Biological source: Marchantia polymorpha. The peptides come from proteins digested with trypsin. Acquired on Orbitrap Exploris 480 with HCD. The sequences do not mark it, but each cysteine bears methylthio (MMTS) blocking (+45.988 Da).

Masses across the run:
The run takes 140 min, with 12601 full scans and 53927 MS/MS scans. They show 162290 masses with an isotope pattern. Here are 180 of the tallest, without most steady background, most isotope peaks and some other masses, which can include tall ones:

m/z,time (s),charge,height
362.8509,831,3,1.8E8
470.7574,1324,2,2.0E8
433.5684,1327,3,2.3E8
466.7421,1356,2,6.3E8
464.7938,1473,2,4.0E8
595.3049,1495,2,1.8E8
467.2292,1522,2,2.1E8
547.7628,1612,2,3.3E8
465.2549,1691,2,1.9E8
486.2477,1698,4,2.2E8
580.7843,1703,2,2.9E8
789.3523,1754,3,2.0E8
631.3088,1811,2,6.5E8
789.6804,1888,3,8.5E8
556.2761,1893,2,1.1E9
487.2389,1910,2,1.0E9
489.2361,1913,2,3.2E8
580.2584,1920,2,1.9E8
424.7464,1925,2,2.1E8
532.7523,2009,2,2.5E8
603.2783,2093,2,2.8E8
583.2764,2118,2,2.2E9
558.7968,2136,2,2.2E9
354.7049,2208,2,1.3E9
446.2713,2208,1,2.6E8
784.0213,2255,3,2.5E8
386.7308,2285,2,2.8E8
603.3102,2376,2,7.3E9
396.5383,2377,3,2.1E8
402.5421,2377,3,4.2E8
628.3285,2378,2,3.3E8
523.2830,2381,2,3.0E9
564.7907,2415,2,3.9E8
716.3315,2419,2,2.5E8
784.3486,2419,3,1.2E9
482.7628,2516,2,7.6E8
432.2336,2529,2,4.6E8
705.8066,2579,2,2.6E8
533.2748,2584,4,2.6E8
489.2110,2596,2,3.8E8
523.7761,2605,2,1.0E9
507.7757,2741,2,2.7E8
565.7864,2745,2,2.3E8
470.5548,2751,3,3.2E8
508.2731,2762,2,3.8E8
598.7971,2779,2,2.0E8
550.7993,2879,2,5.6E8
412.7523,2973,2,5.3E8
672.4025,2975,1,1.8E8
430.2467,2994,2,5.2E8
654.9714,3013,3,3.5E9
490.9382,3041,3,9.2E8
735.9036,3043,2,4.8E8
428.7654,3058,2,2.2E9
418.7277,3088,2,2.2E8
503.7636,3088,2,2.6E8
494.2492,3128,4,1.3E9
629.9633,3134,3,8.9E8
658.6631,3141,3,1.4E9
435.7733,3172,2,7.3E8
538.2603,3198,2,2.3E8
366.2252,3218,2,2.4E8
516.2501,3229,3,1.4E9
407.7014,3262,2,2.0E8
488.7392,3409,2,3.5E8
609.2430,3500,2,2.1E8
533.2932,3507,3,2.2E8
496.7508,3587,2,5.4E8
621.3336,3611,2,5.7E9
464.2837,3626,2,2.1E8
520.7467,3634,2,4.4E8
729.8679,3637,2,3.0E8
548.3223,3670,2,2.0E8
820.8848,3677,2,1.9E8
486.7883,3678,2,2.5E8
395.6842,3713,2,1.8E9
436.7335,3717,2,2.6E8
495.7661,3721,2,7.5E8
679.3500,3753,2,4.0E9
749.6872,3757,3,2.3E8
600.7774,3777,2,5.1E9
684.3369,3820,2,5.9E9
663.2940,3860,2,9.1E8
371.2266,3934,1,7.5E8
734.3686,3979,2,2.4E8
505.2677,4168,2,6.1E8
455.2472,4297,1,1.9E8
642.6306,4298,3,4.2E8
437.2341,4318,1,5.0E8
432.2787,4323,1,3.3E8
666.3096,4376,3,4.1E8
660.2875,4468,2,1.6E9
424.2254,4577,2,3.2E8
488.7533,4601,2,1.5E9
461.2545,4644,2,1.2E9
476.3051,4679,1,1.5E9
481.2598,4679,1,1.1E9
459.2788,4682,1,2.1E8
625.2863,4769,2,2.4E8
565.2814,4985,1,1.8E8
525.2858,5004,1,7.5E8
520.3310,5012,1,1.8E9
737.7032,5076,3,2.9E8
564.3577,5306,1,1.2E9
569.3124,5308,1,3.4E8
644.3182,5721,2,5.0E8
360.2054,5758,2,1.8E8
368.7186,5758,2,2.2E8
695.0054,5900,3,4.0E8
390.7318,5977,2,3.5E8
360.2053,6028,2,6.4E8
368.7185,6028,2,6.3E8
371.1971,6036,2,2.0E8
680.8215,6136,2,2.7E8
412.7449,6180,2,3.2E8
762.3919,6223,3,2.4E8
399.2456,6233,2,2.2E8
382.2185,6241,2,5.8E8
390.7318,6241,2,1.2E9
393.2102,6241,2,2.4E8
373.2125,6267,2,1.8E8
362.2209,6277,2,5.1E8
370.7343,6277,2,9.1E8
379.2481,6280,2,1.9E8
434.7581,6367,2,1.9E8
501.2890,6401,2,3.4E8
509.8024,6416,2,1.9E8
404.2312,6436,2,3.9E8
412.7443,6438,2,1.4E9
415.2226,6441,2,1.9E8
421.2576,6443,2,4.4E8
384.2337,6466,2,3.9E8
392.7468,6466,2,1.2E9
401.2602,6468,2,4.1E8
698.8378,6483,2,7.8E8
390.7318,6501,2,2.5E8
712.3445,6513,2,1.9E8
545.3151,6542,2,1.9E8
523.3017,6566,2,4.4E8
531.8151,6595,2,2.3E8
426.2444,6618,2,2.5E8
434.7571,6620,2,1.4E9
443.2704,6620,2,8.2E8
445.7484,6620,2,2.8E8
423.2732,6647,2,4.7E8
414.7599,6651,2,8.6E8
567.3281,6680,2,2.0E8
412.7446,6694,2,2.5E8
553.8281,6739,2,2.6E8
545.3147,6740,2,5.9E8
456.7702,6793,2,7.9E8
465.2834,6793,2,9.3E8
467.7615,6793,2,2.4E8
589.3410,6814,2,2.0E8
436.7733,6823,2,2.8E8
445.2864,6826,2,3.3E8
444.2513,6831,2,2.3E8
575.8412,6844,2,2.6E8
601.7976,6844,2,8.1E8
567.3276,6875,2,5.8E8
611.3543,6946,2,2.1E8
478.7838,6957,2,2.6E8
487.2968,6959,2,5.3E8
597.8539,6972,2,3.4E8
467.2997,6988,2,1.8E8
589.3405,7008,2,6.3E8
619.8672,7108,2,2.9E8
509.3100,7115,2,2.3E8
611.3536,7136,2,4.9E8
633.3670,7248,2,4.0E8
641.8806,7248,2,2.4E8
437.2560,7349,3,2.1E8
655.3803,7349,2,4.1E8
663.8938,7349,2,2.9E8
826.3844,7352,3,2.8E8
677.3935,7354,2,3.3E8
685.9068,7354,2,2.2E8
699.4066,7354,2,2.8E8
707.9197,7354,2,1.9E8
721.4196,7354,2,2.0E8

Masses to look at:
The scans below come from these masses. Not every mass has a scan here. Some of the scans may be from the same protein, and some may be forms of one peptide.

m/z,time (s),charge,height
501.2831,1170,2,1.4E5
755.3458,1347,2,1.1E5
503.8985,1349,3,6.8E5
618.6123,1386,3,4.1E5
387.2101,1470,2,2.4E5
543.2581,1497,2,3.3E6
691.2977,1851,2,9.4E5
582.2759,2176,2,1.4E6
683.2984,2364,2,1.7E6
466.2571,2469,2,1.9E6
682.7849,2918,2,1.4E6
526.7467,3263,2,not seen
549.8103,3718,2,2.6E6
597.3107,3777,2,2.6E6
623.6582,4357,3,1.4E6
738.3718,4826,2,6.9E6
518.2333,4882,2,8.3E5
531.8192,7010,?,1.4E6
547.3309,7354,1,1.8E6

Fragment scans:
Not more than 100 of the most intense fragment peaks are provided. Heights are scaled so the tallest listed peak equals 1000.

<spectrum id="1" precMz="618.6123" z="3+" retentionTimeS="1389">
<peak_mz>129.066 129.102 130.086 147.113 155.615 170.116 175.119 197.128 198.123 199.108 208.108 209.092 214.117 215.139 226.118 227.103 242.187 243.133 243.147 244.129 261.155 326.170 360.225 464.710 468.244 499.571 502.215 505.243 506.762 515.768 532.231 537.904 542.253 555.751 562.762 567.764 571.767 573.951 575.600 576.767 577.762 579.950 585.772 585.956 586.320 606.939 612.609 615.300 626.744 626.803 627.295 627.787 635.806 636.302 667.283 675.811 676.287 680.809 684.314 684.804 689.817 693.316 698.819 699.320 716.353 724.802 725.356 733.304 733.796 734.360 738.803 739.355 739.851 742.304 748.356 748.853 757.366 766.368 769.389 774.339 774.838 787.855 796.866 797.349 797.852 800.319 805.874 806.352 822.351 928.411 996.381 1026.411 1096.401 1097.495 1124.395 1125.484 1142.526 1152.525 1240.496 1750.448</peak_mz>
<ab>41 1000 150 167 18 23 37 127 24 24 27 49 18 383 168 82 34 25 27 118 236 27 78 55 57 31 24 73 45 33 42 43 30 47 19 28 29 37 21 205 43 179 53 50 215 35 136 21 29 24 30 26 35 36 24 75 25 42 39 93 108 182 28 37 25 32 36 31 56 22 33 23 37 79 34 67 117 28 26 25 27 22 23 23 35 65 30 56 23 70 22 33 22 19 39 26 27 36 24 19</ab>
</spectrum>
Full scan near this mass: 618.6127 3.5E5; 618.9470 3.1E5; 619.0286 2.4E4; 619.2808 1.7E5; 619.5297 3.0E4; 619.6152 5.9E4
Peak annotations: 147.11 = y1 +K; 261.16 = y2 +N; 360.23 = y3 +V; 586.32 = y5 +PE; 555.75 = y9++; 684.80 = y11++ +EE; 742.30 = y12++ +D; 806.35 = y13++ +K; 537.90 = y13+++; 575.60 = y14+++ +I; 243.13 = b2 +EI; 615.30 = b5 +KDE; 797.35 = b13++; 129.10 = y1-H2O; 130.09 = y1-NH3; 243.15 = y2-H2O; 244.13 = y2-NH3; 769.39 = y7-H3PO4; 506.76 = y9-H3PO4++; 635.81 = y11-H3PO4++; 676.29 = y11-NH3++; 693.32 = y12-H3PO4++; 733.30 = y12-H2O++; 733.80 = y12-NH3++; 757.37 = y13-H3PO4++; 797.85 = y13-NH3++; 468.24 = b4-H2O; 542.25 = b9-H2O++; 585.77 = b10-H3PO4++; 698.82 = b12-H3PO4++; 738.80 = b12-H2O++; 748.36 = b13-H3PO4++; 215.14 = a2; 585.96 = p-H3PO4+++; 612.61 = p-H2O+++; 199.11 = PE-CO internal; 209.09 = PE-H2O internal; 214.12 = VN internal; 227.10 = PE internal; 242.19 = IK internal; 326.17 = PEV internal; 502.22 = KDEE internal; 636.30 = y11-H3PO4++ iso1; 699.32 = b12-H3PO4++ iso1
Sequences that fit:
1. EIKDEESRNS(ph)PEVNK: 75%
2. EIKDEES(ph)RNSPEVNK: 20%
These differ only in where the modification sits.
Protein: Novel plant SNARE 1 (MpNPSN1, A0A0H5BKL0)

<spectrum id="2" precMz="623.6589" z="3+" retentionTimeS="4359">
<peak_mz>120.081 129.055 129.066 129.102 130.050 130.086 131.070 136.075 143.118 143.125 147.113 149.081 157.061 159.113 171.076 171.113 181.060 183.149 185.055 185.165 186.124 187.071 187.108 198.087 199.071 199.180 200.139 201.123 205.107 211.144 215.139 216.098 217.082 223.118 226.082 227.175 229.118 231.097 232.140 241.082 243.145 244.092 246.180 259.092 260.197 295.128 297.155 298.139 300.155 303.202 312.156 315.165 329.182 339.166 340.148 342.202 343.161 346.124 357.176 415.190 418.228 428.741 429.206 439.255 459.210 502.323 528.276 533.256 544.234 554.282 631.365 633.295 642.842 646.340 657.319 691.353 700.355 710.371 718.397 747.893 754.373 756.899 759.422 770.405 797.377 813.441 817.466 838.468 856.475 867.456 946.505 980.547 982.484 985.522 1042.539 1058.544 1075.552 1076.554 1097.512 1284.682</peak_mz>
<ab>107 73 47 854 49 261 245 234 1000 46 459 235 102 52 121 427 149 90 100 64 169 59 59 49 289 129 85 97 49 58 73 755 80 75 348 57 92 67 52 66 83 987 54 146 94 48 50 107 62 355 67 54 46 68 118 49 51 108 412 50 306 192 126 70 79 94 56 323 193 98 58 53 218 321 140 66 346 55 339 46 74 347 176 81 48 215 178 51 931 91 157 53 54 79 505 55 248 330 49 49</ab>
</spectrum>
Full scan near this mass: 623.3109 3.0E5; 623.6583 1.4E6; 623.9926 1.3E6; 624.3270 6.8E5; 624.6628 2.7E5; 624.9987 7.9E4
Peak annotations: 147.11 = y1 +K; 246.18 = y2 +V; 303.20 = y3 +G; 418.23 = y4 +D; 533.26 = y5 +D; 646.34 = y6 +I; 759.42 = y7 +L; 856.48 = y8 +P; 428.74 = y8++; 985.52 = y9 +E; 1042.54 = y10 +G; 1284.68 = y13 +GGK; 642.84 = y13++; 700.36 = y14++ +D; 756.90 = y15++ +L; 813.44 = y16++ +L; 244.09 = b2 +NE; 357.18 = b3 +L; 129.10 = y1-H2O; 130.09 = y1-NH3; 838.47 = y8-H2O; 691.35 = y14-H2O++; 747.89 = y15-H2O++; 226.08 = b2-H2O; 339.17 = b3-H2O; 340.15 = b3-NH3; 216.10 = a2; 329.18 = a3; 183.15 = PL-CO internal; 186.12 = GK internal; 187.07 = GE internal; 199.18 = LL-CO internal; 201.12 = LD-CO internal; 211.14 = PL internal; 227.18 = LL internal; 229.12 = LD internal; 243.15 = GGK internal; 297.16 = KGE-H2O internal; 315.17 = KGE internal; 342.20 = LLD internal; 343.16 = LDGG internal; 439.26 = PLID internal; 554.28 = PLIDD internal
Sequences that fit:
1. NELLDGGKGEPLIDDGVK: 99%
Protein: Novel plant SNARE 1 (MpNPSN1, A0A0H5BKL0)
Likely interfering peptide: AVEEVSEELLK [z=2] - 171.11 = b2; 260.20 = y2; 300.16 = b3; 502.32 = y4; 631.37 = y5; 718.40 = y6; 817.47 = y7; 946.51 = y8; 1075.55 = y9

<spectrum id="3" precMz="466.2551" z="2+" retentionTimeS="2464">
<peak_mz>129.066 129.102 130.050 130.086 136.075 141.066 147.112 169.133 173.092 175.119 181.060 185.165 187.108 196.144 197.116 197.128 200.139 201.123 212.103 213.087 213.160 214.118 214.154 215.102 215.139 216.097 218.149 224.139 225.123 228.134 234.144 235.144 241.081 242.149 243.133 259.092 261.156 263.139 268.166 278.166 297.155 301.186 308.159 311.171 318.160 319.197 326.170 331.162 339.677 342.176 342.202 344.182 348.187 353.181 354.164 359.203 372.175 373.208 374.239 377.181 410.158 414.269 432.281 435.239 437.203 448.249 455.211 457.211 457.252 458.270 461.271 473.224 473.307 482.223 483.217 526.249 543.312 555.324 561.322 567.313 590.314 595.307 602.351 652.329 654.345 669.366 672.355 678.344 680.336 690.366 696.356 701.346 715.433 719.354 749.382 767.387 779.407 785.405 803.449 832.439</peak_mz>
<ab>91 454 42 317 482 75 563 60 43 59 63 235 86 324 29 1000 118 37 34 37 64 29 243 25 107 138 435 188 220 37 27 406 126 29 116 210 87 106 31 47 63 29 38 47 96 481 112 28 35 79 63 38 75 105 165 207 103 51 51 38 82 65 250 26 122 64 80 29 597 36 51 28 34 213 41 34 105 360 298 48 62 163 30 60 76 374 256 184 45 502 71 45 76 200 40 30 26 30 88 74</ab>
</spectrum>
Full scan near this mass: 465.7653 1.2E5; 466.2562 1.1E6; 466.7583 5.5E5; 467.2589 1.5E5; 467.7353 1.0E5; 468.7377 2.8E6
Peak annotations: 147.11 = y1 +K; 218.15 = y2 +A; 319.20 = y3 +T; 432.28 = y4 +L; 561.32 = y5 +E; 690.37 = y6 +E; 803.45 = y7 +L; 242.15 = b2 +QL; 785.41 = b7; 129.10 = y1-H2O; 130.09 = y1-NH3; 200.14 = y2-H2O; 201.12 = y2-NH3; 301.19 = y3-H2O; 414.27 = y4-H2O; 543.31 = y5-H2O; 672.36 = y6-H2O; 224.14 = b2-H2O; 225.12 = b2-NH3; 353.18 = b3-H2O; 354.16 = b3-NH3; 482.22 = b4-H2O; 595.31 = b5-H2O; 696.36 = b6-H2O; 767.39 = b7-H2O; 214.15 = a2; 457.25 = p-H2O++; 173.09 = TA internal; 197.13 = LT-H2O internal; 215.14 = LT internal; 241.08 = EE-H2O internal; 243.13 = LE internal; 259.09 = EE internal; 326.17 = ELT-H2O internal; 344.18 = ELT internal; 372.18 = LEE internal; 473.22 = EELT internal
Sequences that fit:
1. QLEELTAK: 99%
Protein: Novel plant SNARE 1 (MpNPSN1, A0A0H5BKL0)

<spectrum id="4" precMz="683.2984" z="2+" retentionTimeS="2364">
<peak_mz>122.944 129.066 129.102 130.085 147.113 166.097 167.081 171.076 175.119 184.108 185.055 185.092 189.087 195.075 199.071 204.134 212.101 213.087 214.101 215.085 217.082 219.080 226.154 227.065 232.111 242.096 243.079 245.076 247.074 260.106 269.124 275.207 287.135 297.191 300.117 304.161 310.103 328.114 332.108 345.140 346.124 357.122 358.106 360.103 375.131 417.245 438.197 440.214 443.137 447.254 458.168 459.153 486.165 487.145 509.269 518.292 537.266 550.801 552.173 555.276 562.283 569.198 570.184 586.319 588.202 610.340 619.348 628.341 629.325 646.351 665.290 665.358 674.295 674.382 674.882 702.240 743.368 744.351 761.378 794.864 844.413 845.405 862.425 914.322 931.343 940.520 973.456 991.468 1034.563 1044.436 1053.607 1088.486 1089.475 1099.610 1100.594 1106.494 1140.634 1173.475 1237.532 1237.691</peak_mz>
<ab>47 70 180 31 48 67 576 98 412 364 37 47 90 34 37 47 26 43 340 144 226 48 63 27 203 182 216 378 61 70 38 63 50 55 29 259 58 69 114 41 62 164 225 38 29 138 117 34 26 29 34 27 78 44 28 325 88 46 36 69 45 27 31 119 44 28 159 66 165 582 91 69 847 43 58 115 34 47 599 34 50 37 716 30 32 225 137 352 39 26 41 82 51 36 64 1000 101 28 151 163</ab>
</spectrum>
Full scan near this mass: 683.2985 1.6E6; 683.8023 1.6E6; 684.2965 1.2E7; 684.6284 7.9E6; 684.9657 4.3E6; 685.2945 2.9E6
Peak annotations: 175.12 = y1 +R; 304.16 = y2 +E; 417.25 = y3 +I; 518.29 = y4 +T; 646.35 = y5 +Q; 761.38 = y6 +D; 862.43 = y7 +T; 991.47 = y8 +E; 1106.49 = y9 +D; 1237.53 = y10 +M; 260.11 = b2 +QM; 375.13 = b3 +D; 287.14 = y2-NH3; 628.34 = y5-H2O; 629.33 = y5-NH3; 743.37 = y6-H2O; 744.35 = y6-NH3; 844.41 = y7-H2O; 845.41 = y7-NH3; 973.46 = y8-H2O; 1088.49 = y9-H2O; 1089.48 = y9-NH3; 242.10 = b2-H2O; 243.08 = b2-NH3; 357.12 = b3-H2O; 358.11 = b3-NH3; 486.17 = b4-H2O; 487.15 = b4-NH3; 588.20 = b5-NH3; 702.24 = b6-H2O; 931.34 = b8-H2O; 1044.44 = b9-H2O; 1173.48 = b10-H2O; 232.11 = a2; 674.30 = p-H2O++; 189.09 = TD-CO internal; 199.07 = TD-H2O internal; 217.08 = TD internal; 219.08 = MD-CO internal; 227.07 = DE-H2O internal; 245.08 = DE internal; 247.07 = MD internal; 328.11 = DET-H2O internal; 345.14 = TDQ internal; 346.12 = DET internal
Sequences that fit:
1. QMDETDQTIER: 99%
Protein: Novel plant SNARE 1 (MpNPSN1, A0A0H5BKL0)
Likely interfering peptide: KPSLPARPSLDGK [z=2] - 147.11 = y1; 204.13 = y2; 226.15 = b2; 940.52 = y9; 1053.61 = y10; 1140.63 = y11; 1237.69 = y12

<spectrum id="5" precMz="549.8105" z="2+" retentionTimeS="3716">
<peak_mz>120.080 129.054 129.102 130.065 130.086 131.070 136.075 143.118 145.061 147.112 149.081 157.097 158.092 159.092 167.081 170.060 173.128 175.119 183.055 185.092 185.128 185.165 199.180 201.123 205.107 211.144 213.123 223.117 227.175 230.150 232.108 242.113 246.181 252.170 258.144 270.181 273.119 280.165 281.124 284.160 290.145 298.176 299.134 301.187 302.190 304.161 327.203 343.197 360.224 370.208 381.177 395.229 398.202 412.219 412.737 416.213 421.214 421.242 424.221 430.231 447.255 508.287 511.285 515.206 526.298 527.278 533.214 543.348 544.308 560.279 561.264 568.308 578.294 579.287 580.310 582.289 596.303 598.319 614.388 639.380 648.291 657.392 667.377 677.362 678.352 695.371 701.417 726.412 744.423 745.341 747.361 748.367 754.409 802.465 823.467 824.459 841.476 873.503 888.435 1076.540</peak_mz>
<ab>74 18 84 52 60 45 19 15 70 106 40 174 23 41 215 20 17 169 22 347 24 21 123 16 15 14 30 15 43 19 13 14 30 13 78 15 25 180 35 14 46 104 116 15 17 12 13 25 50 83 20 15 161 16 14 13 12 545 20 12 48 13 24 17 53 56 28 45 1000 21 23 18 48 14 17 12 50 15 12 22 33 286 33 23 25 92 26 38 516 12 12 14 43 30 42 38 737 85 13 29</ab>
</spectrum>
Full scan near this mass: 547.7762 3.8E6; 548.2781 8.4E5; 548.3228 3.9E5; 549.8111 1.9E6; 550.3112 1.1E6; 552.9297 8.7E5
Peak annotations: 147.11 = y1 +K; 246.18 = y2 +V; 360.22 = y3 +N; 447.26 = y4 +S; 544.31 = y5 +P; 657.39 = y6 +L; 744.42 = y7 +S; 841.48 = y8 +P; 421.24 = y8++; 145.06 = b2 +SG; 258.14 = b3 +I; 129.10 = y1-H2O; 130.09 = y1-NH3; 343.20 = y3-NH3; 430.23 = y4-NH3; 526.30 = y5-H2O; 527.28 = y5-NH3; 639.38 = y6-H2O; 726.41 = y7-H2O; 823.47 = y8-H2O; 424.22 = b5-H2O; 230.15 = a3; 157.10 = PS-CO internal; 167.08 = PS-H2O internal; 173.13 = SL-CO internal; 185.09 = PS internal; 201.12 = SL internal; 211.14 = IP internal; 280.17 = IPS-H2O internal; 281.12 = PSN-H2O internal; 298.18 = IPS internal; 299.13 = PSN internal; 395.23 = PSLP internal; 398.20 = PSNV internal; 412.22 = LPSN internal; 596.30 = PSLPSN internal
Sequences that fit:
1. SGIPSLPSNVK: 99%
Protein: Rhodanese domain-containing protein (Mp_6g00590, A0AAF6BM43)

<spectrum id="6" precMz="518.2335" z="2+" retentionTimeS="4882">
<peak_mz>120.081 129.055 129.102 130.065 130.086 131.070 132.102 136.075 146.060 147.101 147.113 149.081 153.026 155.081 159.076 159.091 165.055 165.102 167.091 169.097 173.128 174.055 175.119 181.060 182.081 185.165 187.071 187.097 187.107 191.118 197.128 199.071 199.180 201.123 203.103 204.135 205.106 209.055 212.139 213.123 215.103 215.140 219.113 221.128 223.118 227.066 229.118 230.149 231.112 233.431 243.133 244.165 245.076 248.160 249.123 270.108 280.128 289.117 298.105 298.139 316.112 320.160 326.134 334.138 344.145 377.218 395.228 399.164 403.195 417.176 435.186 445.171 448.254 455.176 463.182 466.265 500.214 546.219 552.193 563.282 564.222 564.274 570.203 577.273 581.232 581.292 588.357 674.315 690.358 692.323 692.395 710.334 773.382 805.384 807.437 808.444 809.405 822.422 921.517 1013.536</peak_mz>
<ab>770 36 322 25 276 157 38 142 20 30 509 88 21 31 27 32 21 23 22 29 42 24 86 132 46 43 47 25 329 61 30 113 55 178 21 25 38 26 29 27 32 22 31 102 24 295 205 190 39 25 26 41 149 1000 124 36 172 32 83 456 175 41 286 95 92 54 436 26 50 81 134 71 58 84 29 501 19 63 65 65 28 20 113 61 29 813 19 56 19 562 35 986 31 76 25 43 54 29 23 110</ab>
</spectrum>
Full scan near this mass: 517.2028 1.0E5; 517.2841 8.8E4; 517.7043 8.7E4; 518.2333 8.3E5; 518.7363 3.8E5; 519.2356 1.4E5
Peak annotations: 147.11 = y1 +K; 248.16 = y2 +T; 395.23 = y3 +F; 466.27 = y4 +A; 581.29 = y5 +D; 710.33 = y6 +E; 809.41 = y7 +V; 227.07 = b2 +(pyro)-QD; 326.13 = b3 +V; 455.18 = b4 +E; 570.20 = b5 +D; 129.10 = y1-H2O; 130.09 = y1-NH3; 230.15 = y2-H2O; 377.22 = y3-H2O; 448.25 = y4-H2O; 563.28 = y5-H2O; 692.32 = y6-H2O; 209.06 = b2-H2O; 552.19 = b5-H2O; 199.07 = a2; 298.14 = a3; 159.08 = DA-CO internal; 187.07 = DA internal; 187.11 = DV-CO internal; 191.12 = AF-CO internal; 201.12 = VE-CO internal; 215.10 = DV internal; 219.11 = AF internal; 221.13 = FT-CO internal; 229.12 = VE internal; 231.11 = FT-H2O internal; 245.08 = ED internal; 249.12 = FT internal; 298.11 = EDA-H2O internal; 316.11 = EDA internal; 320.16 = AFT internal; 334.14 = DAF internal; 344.15 = DVE internal; 435.19 = DAFT internal; 463.18 = EDAF internal; 120.08 = Imm-F
Sequences that fit:
1. (pyro)-QDVEDAFTK: 99%
Protein: Rhodanese domain-containing protein (Mp_6g00590, A0AAF6BM43)

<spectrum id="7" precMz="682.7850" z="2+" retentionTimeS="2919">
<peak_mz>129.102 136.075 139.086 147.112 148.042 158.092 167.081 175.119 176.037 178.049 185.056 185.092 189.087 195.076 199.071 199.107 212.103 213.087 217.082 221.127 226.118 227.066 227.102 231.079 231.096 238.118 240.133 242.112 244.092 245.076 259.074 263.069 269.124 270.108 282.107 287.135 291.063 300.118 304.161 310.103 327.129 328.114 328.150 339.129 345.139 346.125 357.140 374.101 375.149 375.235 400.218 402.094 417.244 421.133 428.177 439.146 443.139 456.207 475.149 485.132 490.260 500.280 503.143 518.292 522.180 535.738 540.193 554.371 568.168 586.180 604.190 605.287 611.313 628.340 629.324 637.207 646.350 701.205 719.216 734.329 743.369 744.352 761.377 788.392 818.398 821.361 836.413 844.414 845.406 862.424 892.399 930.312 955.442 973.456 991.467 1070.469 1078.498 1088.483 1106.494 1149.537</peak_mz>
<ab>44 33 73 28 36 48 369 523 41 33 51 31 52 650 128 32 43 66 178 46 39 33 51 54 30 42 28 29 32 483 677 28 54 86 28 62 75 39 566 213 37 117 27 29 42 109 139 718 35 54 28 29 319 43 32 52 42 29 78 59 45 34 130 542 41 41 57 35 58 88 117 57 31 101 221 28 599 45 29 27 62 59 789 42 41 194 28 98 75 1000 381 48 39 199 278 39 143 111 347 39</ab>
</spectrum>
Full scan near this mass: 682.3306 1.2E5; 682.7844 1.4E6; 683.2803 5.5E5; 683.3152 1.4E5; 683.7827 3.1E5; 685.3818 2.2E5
Relative to scan 4, this peptide measures about 1.03 Da lighter. Recurring here: scan 4's y2, y3, y4, y5, y6, y7, y8 and y9. Moved by the same mass: that scan's b2 to 259.07, b3 to 374.10.
Peak annotations: 175.12 = y1 +R; 304.16 = y2 +E; 417.24 = y3 +I; 518.29 = y4 +T; 646.35 = y5 +Q; 761.38 = y6 +D; 862.42 = y7 +T; 991.47 = y8 +E; 1106.49 = y9 +D; 259.07 = b2 +(pyro)-QM(ox); 374.10 = b3 +D; 503.14 = b4 +E; 604.19 = b5 +T; 719.22 = b6 +D; 158.09 = y1-NH3; 287.14 = y2-NH3; 400.22 = y3-NH3; 500.28 = y4-H2O; 628.34 = y5-H2O; 629.32 = y5-NH3; 743.37 = y6-H2O; 744.35 = y6-NH3; 844.41 = y7-H2O; 845.41 = y7-NH3; 973.46 = y8-H2O; 1088.48 = y9-H2O; 195.08 = b2-CH4SO; 310.10 = b3-CH4SO; 439.15 = b4-CH4SO; 485.13 = b4-H2O; 540.19 = b5-CH4SO; 586.18 = b5-H2O; 701.21 = b6-H2O; 930.31 = b8-H2O; 231.08 = a2; 475.15 = a4; 189.09 = TD-CO internal; 199.07 = TD-H2O internal; 213.09 = ET-H2O internal; 217.08 = TD internal; 227.07 = DE-H2O internal; 231.10 = ET internal; 244.09 = DQ internal; 245.08 = DE internal; 263.07 = M(ox)D internal; 327.13 = TDQ-H2O internal; 328.11 = DET-H2O internal; 345.14 = TDQ internal; 346.13 = DET internal
Sequences that fit:
1. (pyro)-QM(ox)DETDQTIER: 99%
Protein: Novel plant SNARE 1 (MpNPSN1, A0A0H5BKL0)

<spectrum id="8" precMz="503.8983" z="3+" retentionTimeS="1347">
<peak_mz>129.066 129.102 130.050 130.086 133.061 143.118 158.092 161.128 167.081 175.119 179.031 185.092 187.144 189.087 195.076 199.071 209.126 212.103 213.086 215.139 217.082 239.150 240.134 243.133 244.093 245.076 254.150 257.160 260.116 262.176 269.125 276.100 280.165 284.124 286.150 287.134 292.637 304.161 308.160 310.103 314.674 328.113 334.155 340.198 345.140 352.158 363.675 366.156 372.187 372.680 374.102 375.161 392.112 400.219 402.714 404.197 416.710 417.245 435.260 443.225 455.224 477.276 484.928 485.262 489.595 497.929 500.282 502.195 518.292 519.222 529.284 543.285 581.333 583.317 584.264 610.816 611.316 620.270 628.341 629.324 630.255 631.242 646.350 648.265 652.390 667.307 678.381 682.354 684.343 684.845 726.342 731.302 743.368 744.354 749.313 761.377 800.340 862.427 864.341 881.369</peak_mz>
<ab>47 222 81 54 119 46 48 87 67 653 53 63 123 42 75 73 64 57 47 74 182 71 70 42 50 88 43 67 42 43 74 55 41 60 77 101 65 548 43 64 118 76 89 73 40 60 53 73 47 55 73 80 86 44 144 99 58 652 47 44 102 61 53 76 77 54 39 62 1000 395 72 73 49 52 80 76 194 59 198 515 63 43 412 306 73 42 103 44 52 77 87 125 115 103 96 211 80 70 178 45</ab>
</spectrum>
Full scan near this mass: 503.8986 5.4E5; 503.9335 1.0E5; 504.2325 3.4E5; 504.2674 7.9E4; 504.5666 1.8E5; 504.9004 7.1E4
Compared with scan 4, this peptide measures about 144.09 Da heavier. Recurring here: scan 4's y1, y2, y3, y4, y5, y6 and y7. Shifted by that mass: that scan's b2 to 404.20 (b3 here), b3 to 519.22 (b4 here).
Peak annotations: 175.12 = y1 +R; 304.16 = y2 +E; 417.25 = y3 +I; 209.13 = y3++; 518.29 = y4 +T; 646.35 = y5 +Q; 761.38 = y6 +D; 862.43 = y7 +T; 257.16 = b2 +KQ; 404.20 = b3 +M(ox); 519.22 = b4 +D; 260.12 = b4++; 648.27 = b5 +E; 749.31 = b6 +T; 375.16 = b6++; 864.34 = b7 +D; 158.09 = y1-NH3; 286.15 = y2-H2O; 287.13 = y2-NH3; 400.22 = y3-NH3; 500.28 = y4-H2O; 628.34 = y5-H2O; 629.32 = y5-NH3; 314.67 = y5-H2O++; 743.37 = y6-H2O; 744.35 = y6-NH3; 372.19 = y6-H2O++; 372.68 = y6-NH3++; 239.15 = b2-H2O; 240.13 = b2-NH3; 340.20 = b3-CH4SO; 455.22 = b4-CH4SO; 502.20 = b4-NH3; 584.26 = b5-CH4SO; 630.26 = b5-H2O; 631.24 = b5-NH3; 731.30 = b6-H2O; 366.16 = b6-H2O++; 800.34 = b7-CH4SO; 620.27 = a5; 187.14 = TI-CO internal; 189.09 = TD-CO internal; 199.07 = TD-H2O internal; 215.14 = TI internal; 217.08 = TD internal; 243.13 = IE internal; 244.09 = DQ internal; 245.08 = DE internal; 276.10 = QM(ox) internal; 345.14 = TDQ internal; 374.10 = M(ox)DE-H2O internal; 392.11 = M(ox)DE internal
Sequences that fit:
1. KQM(ox)DETDQTIER: 99%
Protein: Novel plant SNARE 1 (MpNPSN1, A0A0H5BKL0)

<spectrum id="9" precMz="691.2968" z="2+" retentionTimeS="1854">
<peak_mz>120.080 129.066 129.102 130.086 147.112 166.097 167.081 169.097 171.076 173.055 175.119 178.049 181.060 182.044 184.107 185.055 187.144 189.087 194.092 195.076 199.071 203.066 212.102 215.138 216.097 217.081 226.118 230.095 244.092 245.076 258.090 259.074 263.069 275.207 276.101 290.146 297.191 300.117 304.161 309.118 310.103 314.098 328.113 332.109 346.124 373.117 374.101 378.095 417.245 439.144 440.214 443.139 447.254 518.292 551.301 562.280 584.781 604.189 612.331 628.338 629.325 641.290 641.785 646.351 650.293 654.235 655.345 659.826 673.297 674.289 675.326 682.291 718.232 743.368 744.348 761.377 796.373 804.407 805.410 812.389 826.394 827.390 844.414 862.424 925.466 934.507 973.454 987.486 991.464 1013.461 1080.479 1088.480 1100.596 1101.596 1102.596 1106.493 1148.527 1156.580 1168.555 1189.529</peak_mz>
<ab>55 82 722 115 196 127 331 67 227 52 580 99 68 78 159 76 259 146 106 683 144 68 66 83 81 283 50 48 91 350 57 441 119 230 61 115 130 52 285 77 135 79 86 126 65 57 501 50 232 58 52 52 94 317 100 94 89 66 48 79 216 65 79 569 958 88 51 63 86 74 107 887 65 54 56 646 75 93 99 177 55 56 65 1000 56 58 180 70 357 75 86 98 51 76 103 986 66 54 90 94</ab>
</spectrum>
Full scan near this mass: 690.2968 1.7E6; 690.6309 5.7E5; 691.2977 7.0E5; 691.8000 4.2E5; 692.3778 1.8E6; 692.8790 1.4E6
Relative to scan 4, this peptide measures about 16.00 Da heavier. The peaks in common include that scan's y2, y3, y4, y5, y6, y7, y8 and y9. Shifted by that mass: that scan's b2 to 276.10.
Peak annotations: 175.12 = y1 +R; 304.16 = y2 +E; 417.25 = y3 +I; 518.29 = y4 +T; 646.35 = y5 +Q; 761.38 = y6 +D; 862.42 = y7 +T; 991.46 = y8 +E; 1106.49 = y9 +D; 276.10 = b2 +QM(ox); 628.34 = y5-H2O; 629.33 = y5-NH3; 743.37 = y6-H2O; 744.35 = y6-NH3; 844.41 = y7-H2O; 973.45 = y8-H2O; 1088.48 = y9-H2O; 1189.53 = y10-CH4SO; 212.10 = b2-CH4SO; 258.09 = b2-H2O; 259.07 = b2-NH3; 373.12 = b3-H2O; 374.10 = b3-NH3; 604.19 = b5-NH3; 718.23 = b6-H2O; 682.29 = p-H2O++; 189.09 = TD-CO internal; 199.07 = TD-H2O internal; 216.10 = DQ-CO internal; 217.08 = TD internal; 244.09 = DQ internal; 245.08 = DE internal; 263.07 = M(ox)D internal; 328.11 = DET-H2O internal; 346.12 = DET internal
Sequences that fit:
1. QM(ox)DETDQTIER: 99%
Protein: Novel plant SNARE 1 (MpNPSN1, A0A0H5BKL0)
Likely interfering peptide: TINEIHAEAEQK [z=2] - 147.11 = y1; 215.14 = b2; 675.33 = y6; 812.39 = y7; 925.47 = y8; 1168.56 = y10

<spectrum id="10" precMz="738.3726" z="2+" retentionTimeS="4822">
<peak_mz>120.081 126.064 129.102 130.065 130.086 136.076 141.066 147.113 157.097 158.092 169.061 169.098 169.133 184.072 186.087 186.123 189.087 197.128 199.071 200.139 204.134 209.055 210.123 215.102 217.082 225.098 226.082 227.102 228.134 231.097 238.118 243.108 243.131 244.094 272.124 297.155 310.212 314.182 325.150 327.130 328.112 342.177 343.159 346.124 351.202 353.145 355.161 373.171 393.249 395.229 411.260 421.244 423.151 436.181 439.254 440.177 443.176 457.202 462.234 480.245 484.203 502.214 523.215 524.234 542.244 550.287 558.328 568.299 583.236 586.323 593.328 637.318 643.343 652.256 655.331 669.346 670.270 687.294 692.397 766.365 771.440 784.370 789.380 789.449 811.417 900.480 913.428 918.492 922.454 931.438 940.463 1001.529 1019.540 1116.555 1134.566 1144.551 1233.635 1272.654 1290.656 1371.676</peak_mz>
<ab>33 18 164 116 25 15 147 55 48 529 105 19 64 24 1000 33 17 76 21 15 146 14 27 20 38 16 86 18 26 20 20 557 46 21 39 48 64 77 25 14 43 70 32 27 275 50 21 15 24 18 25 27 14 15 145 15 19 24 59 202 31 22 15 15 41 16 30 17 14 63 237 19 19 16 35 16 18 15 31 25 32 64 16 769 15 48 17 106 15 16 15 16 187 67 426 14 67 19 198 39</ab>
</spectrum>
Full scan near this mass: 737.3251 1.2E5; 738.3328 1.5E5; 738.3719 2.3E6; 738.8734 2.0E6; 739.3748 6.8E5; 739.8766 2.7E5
Peak annotations: 147.11 = y1 +K; 204.13 = y2 +G; 351.20 = y3 +F; 480.25 = y4 +E; 593.33 = y5 +L; 692.40 = y6 +V; 789.45 = y7 +P; 395.23 = y7++; 918.49 = y8 +E; 1019.54 = y9 +T; 1134.57 = y10 +D; 1233.64 = y11 +V; 1290.66 = y12 +G; 186.09 = b2 +NA; 243.11 = b3 +G; 342.18 = b4 +V; 457.20 = b5 +D; 687.29 = b7 +TE; 129.10 = y1-H2O; 130.09 = y1-NH3; 186.12 = y2-H2O; 462.23 = y4-H2O; 771.44 = y7-H2O; 900.48 = y8-H2O; 1001.53 = y9-H2O; 1116.56 = y10-H2O; 1272.65 = y12-H2O; 637.32 = y12-NH3++; 169.06 = b2-NH3; 225.10 = b3-H2O; 226.08 = b3-NH3; 325.15 = b4-NH3; 440.18 = b5-NH3; 670.27 = b7-NH3; 158.09 = a2; 314.18 = a4; 157.10 = GV internal; 169.13 = PV-CO internal; 189.09 = DT-CO internal; 197.13 = PV internal; 199.07 = DT-H2O internal; 215.10 = VD internal; 217.08 = DT internal; 227.10 = EP internal; 228.13 = AGV internal; 231.10 = TE internal; 243.13 = LE internal; 272.12 = GVD internal; 310.21 = PVL internal; 328.11 = DTE-H2O internal; 343.16 = AGVD internal; 346.12 = DTE internal; 373.17 = GVDT internal; 439.25 = EPVL internal; 443.18 = DTEP internal; 586.32 = PVLEF internal; 643.34 = PVLEFG internal; 120.08 = Imm-F
Sequences that fit:
1. NAGVDTEPVLEFGK: 99%
Protein: Rhodanese domain-containing protein (Mp_6g00590, A0AAF6BM43)

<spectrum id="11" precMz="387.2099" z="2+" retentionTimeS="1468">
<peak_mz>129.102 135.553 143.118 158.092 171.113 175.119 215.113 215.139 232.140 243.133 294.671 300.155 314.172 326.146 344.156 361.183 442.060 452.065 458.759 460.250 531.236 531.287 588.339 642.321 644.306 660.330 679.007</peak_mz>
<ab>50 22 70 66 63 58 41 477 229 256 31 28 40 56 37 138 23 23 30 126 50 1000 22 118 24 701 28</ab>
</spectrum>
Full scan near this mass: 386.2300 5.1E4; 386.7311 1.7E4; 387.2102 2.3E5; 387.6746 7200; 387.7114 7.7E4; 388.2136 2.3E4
Peak annotations: 175.12 = y1 +R; 232.14 = y2 +G; 361.18 = y3 +E; 460.25 = y4 +V; 531.29 = y5 +A; 660.33 = y6 +E; 243.13 = b2 +IE; 314.17 = b3 +A; 158.09 = y1-NH3; 215.11 = y2-NH3; 344.16 = y3-NH3; 642.32 = y6-H2O; 215.14 = a2; 143.12 = AV-CO internal; 171.11 = AV internal; 300.16 = EAV internal
Sequences that fit:
1. IEAVEGR: 90%
2. LEAVEGR: 10%
These differ only by I and L, which have the same mass.
Protein: Plant synaptotagmin (Mp_4g19570, A0AAF6BBM6)

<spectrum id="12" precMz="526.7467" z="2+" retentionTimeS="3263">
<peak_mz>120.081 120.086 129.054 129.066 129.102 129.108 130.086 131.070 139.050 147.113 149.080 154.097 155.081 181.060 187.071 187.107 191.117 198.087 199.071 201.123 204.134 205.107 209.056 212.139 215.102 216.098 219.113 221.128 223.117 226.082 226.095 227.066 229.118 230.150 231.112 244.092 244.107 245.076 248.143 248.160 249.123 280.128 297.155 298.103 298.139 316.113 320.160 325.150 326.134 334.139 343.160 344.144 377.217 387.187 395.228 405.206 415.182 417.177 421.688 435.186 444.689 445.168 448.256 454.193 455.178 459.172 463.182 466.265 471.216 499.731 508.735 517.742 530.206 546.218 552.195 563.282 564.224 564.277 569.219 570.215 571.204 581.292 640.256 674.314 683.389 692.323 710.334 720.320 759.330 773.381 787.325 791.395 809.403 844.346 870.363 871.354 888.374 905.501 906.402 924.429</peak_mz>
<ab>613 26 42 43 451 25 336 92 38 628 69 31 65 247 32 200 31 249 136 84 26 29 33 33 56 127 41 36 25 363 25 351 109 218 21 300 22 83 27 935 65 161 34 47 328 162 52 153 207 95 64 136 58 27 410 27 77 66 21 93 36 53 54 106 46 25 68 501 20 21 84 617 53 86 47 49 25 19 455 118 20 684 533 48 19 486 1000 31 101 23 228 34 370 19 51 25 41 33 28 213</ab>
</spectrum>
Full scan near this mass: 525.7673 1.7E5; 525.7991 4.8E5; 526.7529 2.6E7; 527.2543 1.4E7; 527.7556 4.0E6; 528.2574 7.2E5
Compared with scan 6, this peptide measures about 17.03 Da heavier. The peaks in common include that scan's y1, y2, y3, y4, y5, y6 and y7. Moved by the same mass: that scan's b2 to 244.09, b3 to 343.16.
Peak annotations: 147.11 = y1 +K; 248.16 = y2 +T; 395.23 = y3 +F; 466.27 = y4 +A; 581.29 = y5 +D; 710.33 = y6 +E; 809.40 = y7 +V; 405.21 = y7++; 924.43 = y8 +D; 244.09 = b2 +QD; 343.16 = b3 +V; 129.10 = y1-H2O; 130.09 = y1-NH3; 230.15 = y2-H2O; 377.22 = y3-H2O; 448.26 = y4-H2O; 563.28 = y5-H2O; 692.32 = y6-H2O; 791.40 = y7-H2O; 226.08 = b2-H2O; 227.07 = b2-NH3; 325.15 = b3-H2O; 326.13 = b3-NH3; 454.19 = b4-H2O; 455.18 = b4-NH3; 569.22 = b5-H2O; 640.26 = b6-H2O; 787.33 = b7-H2O; 888.37 = b8-H2O; 216.10 = a2; 517.74 = p-H2O++; 187.07 = DA internal; 187.11 = DV-CO internal; 191.12 = AF-CO internal; 201.12 = VE-CO internal; 215.10 = DV internal; 219.11 = AF internal; 221.13 = FT-CO internal; 229.12 = VE internal; 231.11 = FT-H2O internal; 245.08 = ED internal; 249.12 = FT internal; 298.10 = EDA-H2O internal; 316.11 = EDA internal; 320.16 = AFT internal; 334.14 = DAF internal; 344.14 = DVE internal; 415.18 = VEDA internal; 435.19 = DAFT internal; 459.17 = DVED internal; 463.18 = EDAF internal; 120.08 = Imm-F
Sequences that fit:
1. QDVEDAFTK: 99%
Protein: Rhodanese domain-containing protein (Mp_6g00590, A0AAF6BM43)

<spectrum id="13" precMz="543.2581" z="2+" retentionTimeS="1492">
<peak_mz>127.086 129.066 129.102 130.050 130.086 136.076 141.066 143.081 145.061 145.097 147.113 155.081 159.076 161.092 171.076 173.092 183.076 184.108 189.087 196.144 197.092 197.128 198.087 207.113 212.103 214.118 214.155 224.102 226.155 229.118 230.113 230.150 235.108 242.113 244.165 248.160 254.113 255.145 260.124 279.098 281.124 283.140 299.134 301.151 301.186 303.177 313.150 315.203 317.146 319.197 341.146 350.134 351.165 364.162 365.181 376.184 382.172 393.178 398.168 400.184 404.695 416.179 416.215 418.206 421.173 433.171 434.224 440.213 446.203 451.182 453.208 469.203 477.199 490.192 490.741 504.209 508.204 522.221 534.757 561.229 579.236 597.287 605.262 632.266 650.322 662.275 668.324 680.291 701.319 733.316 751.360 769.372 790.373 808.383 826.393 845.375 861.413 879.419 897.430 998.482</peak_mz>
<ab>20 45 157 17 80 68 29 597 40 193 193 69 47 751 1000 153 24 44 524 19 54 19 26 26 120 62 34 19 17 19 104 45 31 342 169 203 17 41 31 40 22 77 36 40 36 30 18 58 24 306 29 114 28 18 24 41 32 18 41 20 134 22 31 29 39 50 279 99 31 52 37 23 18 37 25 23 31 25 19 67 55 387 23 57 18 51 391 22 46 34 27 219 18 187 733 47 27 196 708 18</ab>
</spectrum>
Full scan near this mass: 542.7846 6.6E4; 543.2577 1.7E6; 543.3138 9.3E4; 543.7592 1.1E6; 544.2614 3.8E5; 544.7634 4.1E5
Peak annotations: 147.11 = y1 +K; 248.16 = y2 +T; 319.20 = y3 +A; 434.22 = y4 +D; 597.29 = y5 +Y; 668.32 = y6 +A; 769.37 = y7 +T; 826.39 = y8 +G; 897.43 = y9 +A; 998.48 = y10 +T; 189.09 = b2 +ST; 260.12 = b3 +A; 317.15 = b4 +G; 129.10 = y1-H2O; 130.09 = y1-NH3; 230.15 = y2-H2O; 301.19 = y3-H2O; 416.22 = y4-H2O; 751.36 = y7-H2O; 376.18 = y7-H2O++; 808.38 = y8-H2O; 404.70 = y8-H2O++; 879.42 = y9-H2O; 440.21 = y9-H2O++; 490.74 = y10-H2O++; 171.08 = b2-H2O; 242.11 = b3-H2O; 299.13 = b4-H2O; 400.18 = b5-H2O; 161.09 = a2; 129.07 = AG internal; 141.07 = GT-H2O internal; 145.10 = TA-CO internal; 155.08 = TA-H2O internal; 159.08 = GT internal; 173.09 = TA internal; 207.11 = AY-CO internal; 212.10 = TAG-H2O internal; 230.11 = TAG internal; 235.11 = AY internal; 279.10 = YD internal; 301.15 = AGTA internal; 350.13 = AYD internal; 393.18 = GTAY internal; 421.17 = AYDA internal; 451.18 = TAYD internal; 136.08 = Imm-Y
Sequences that fit:
1. STAGTAYDATK: 99%
Protein: Rhodanese domain-containing protein (Mp_6g00590, A0AAF6BM43)

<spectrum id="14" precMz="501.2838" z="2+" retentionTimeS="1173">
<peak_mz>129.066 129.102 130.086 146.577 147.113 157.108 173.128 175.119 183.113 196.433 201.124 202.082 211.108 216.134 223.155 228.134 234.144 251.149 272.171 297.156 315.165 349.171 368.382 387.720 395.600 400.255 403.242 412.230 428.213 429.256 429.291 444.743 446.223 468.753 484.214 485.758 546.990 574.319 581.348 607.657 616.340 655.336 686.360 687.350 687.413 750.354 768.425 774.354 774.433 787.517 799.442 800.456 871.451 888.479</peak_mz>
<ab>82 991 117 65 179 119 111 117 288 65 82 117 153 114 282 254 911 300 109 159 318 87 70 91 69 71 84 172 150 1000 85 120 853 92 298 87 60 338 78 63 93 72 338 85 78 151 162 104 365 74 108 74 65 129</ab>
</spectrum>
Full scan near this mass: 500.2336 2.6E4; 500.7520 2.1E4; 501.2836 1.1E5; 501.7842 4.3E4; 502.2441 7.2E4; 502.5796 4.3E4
Peak annotations: 147.11 = y1 +K; 234.14 = y2 +S; 349.17 = y3 +D; 446.22 = y4 +P; 574.32 = y5 +K; 774.43 = y7 +SL; 387.72 = y7++; 888.48 = y8 +N; 444.74 = y8++; 228.13 = b2 +LN; 315.17 = b3 +S; 768.43 = b7; 129.10 = y1-H2O; 130.09 = y1-NH3; 216.13 = y2-H2O; 428.21 = y4-H2O; 871.45 = y8-NH3; 211.11 = b2-NH3; 297.16 = b3-H2O; 173.13 = SL-CO internal; 183.11 = SL-H2O internal; 201.12 = SL internal; 202.08 = NS internal
Sequences that fit:
1. LNSLKPDSK: 99%
Protein: SET domain-containing protein (AXG93_2255s1040, A0A176W8Z6)

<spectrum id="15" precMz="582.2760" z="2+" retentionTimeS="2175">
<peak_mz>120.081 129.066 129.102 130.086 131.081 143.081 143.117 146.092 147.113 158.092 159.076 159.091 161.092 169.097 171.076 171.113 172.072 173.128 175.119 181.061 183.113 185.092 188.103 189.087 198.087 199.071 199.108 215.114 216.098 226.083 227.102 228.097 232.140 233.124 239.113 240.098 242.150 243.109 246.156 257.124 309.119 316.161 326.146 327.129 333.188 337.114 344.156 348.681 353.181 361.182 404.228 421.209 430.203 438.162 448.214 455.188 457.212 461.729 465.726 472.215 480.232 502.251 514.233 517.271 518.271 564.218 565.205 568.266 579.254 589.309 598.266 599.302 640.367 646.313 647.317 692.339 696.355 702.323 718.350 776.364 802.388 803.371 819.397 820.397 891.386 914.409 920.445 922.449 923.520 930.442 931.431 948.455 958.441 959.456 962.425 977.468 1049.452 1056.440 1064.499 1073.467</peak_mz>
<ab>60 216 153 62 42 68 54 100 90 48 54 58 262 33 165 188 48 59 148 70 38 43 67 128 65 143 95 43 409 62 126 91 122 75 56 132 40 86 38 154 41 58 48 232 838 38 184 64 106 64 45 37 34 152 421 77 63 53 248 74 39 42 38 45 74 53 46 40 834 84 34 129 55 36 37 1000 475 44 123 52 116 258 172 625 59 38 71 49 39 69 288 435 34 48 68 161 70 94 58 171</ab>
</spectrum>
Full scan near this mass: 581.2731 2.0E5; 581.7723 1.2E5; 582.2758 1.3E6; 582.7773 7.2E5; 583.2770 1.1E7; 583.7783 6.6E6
Peak annotations: 175.12 = y1 +R; 232.14 = y2 +G; 333.19 = y3 +T; 448.21 = y4 +D; 579.25 = y5 +M; 692.34 = y6 +L; 820.40 = y7 +Q; 948.46 = y8 +Q; 216.10 = b2 +TN; 344.16 = b3 +Q; 472.22 = b4 +Q; 158.09 = y1-NH3; 215.11 = y2-NH3; 430.20 = y4-H2O; 802.39 = y7-H2O; 803.37 = y7-NH3; 930.44 = y8-H2O; 931.43 = y8-NH3; 465.73 = y8-H2O++; 198.09 = b2-H2O; 199.07 = b2-NH3; 326.15 = b3-H2O; 327.13 = b3-NH3; 455.19 = b4-NH3; 568.27 = b5-NH3; 914.41 = b8-H2O; 188.10 = a2; 316.16 = a3; 131.08 = TG-CO internal; 159.08 = TG internal; 242.15 = QL internal; 243.11 = NQ internal; 257.12 = QQ internal
Sequences that fit:
1. TNQQLMDTGR: 99%
Protein: Novel plant SNARE 1 (MpNPSN1, A0A0H5BKL0)

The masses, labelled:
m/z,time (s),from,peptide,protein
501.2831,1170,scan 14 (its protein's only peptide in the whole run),LNSLKPDSK,SET domain-containing protein (A0A176W8Z6) (rests on one peptide)
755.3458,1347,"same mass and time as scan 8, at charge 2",KQM(ox)DETDQTIER,MpNPSN1
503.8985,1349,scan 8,KQM(ox)DETDQTIER,MpNPSN1
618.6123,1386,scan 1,EIKDEESRNS(ph)PEVNK (site uncertain),MpNPSN1
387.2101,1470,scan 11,IEAVEGR,Plant synaptotagmin (A0AAF6BBM6)
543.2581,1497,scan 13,STAGTAYDATK,Rhodanese domain-containing protein (A0AAF6BM43)
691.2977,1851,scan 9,QM(ox)DETDQTIER,MpNPSN1
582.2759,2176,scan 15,TNQQLMDTGR,MpNPSN1
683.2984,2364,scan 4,QMDETDQTIER,MpNPSN1
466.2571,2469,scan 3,QLEELTAK,MpNPSN1
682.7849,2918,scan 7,(pyro)-QM(ox)DETDQTIER,MpNPSN1
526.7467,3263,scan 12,QDVEDAFTK,Rhodanese domain-containing protein (A0AAF6BM43)
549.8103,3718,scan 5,SGIPSLPSNVK,Rhodanese domain-containing protein (A0AAF6BM43)
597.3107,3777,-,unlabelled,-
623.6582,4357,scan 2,NELLDGGKGEPLIDDGVK,MpNPSN1
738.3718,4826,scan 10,NAGVDTEPVLEFGK,Rhodanese domain-containing protein (A0AAF6BM43)
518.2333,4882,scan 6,(pyro)-QDVEDAFTK,Rhodanese domain-containing protein (A0AAF6BM43)
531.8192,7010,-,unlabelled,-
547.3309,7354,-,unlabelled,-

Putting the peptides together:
- Scans 1, 2, 3, 4, 7, 8, 9 and 15: 6 peptides of Novel plant SNARE 1 (MpNPSN1, A0A0H5BKL0). These scans cover residues 45-52, 66-80, 112-129 and 135-156 of its 268 residues.
- Scans 5, 6, 10, 12 and 13: 4 peptides of Rhodanese domain-containing protein (Mp_6g00590, A0AAF6BM43). These scans cover residues 83-91, 101-111, 160-173 and 265-275 of its 404 residues.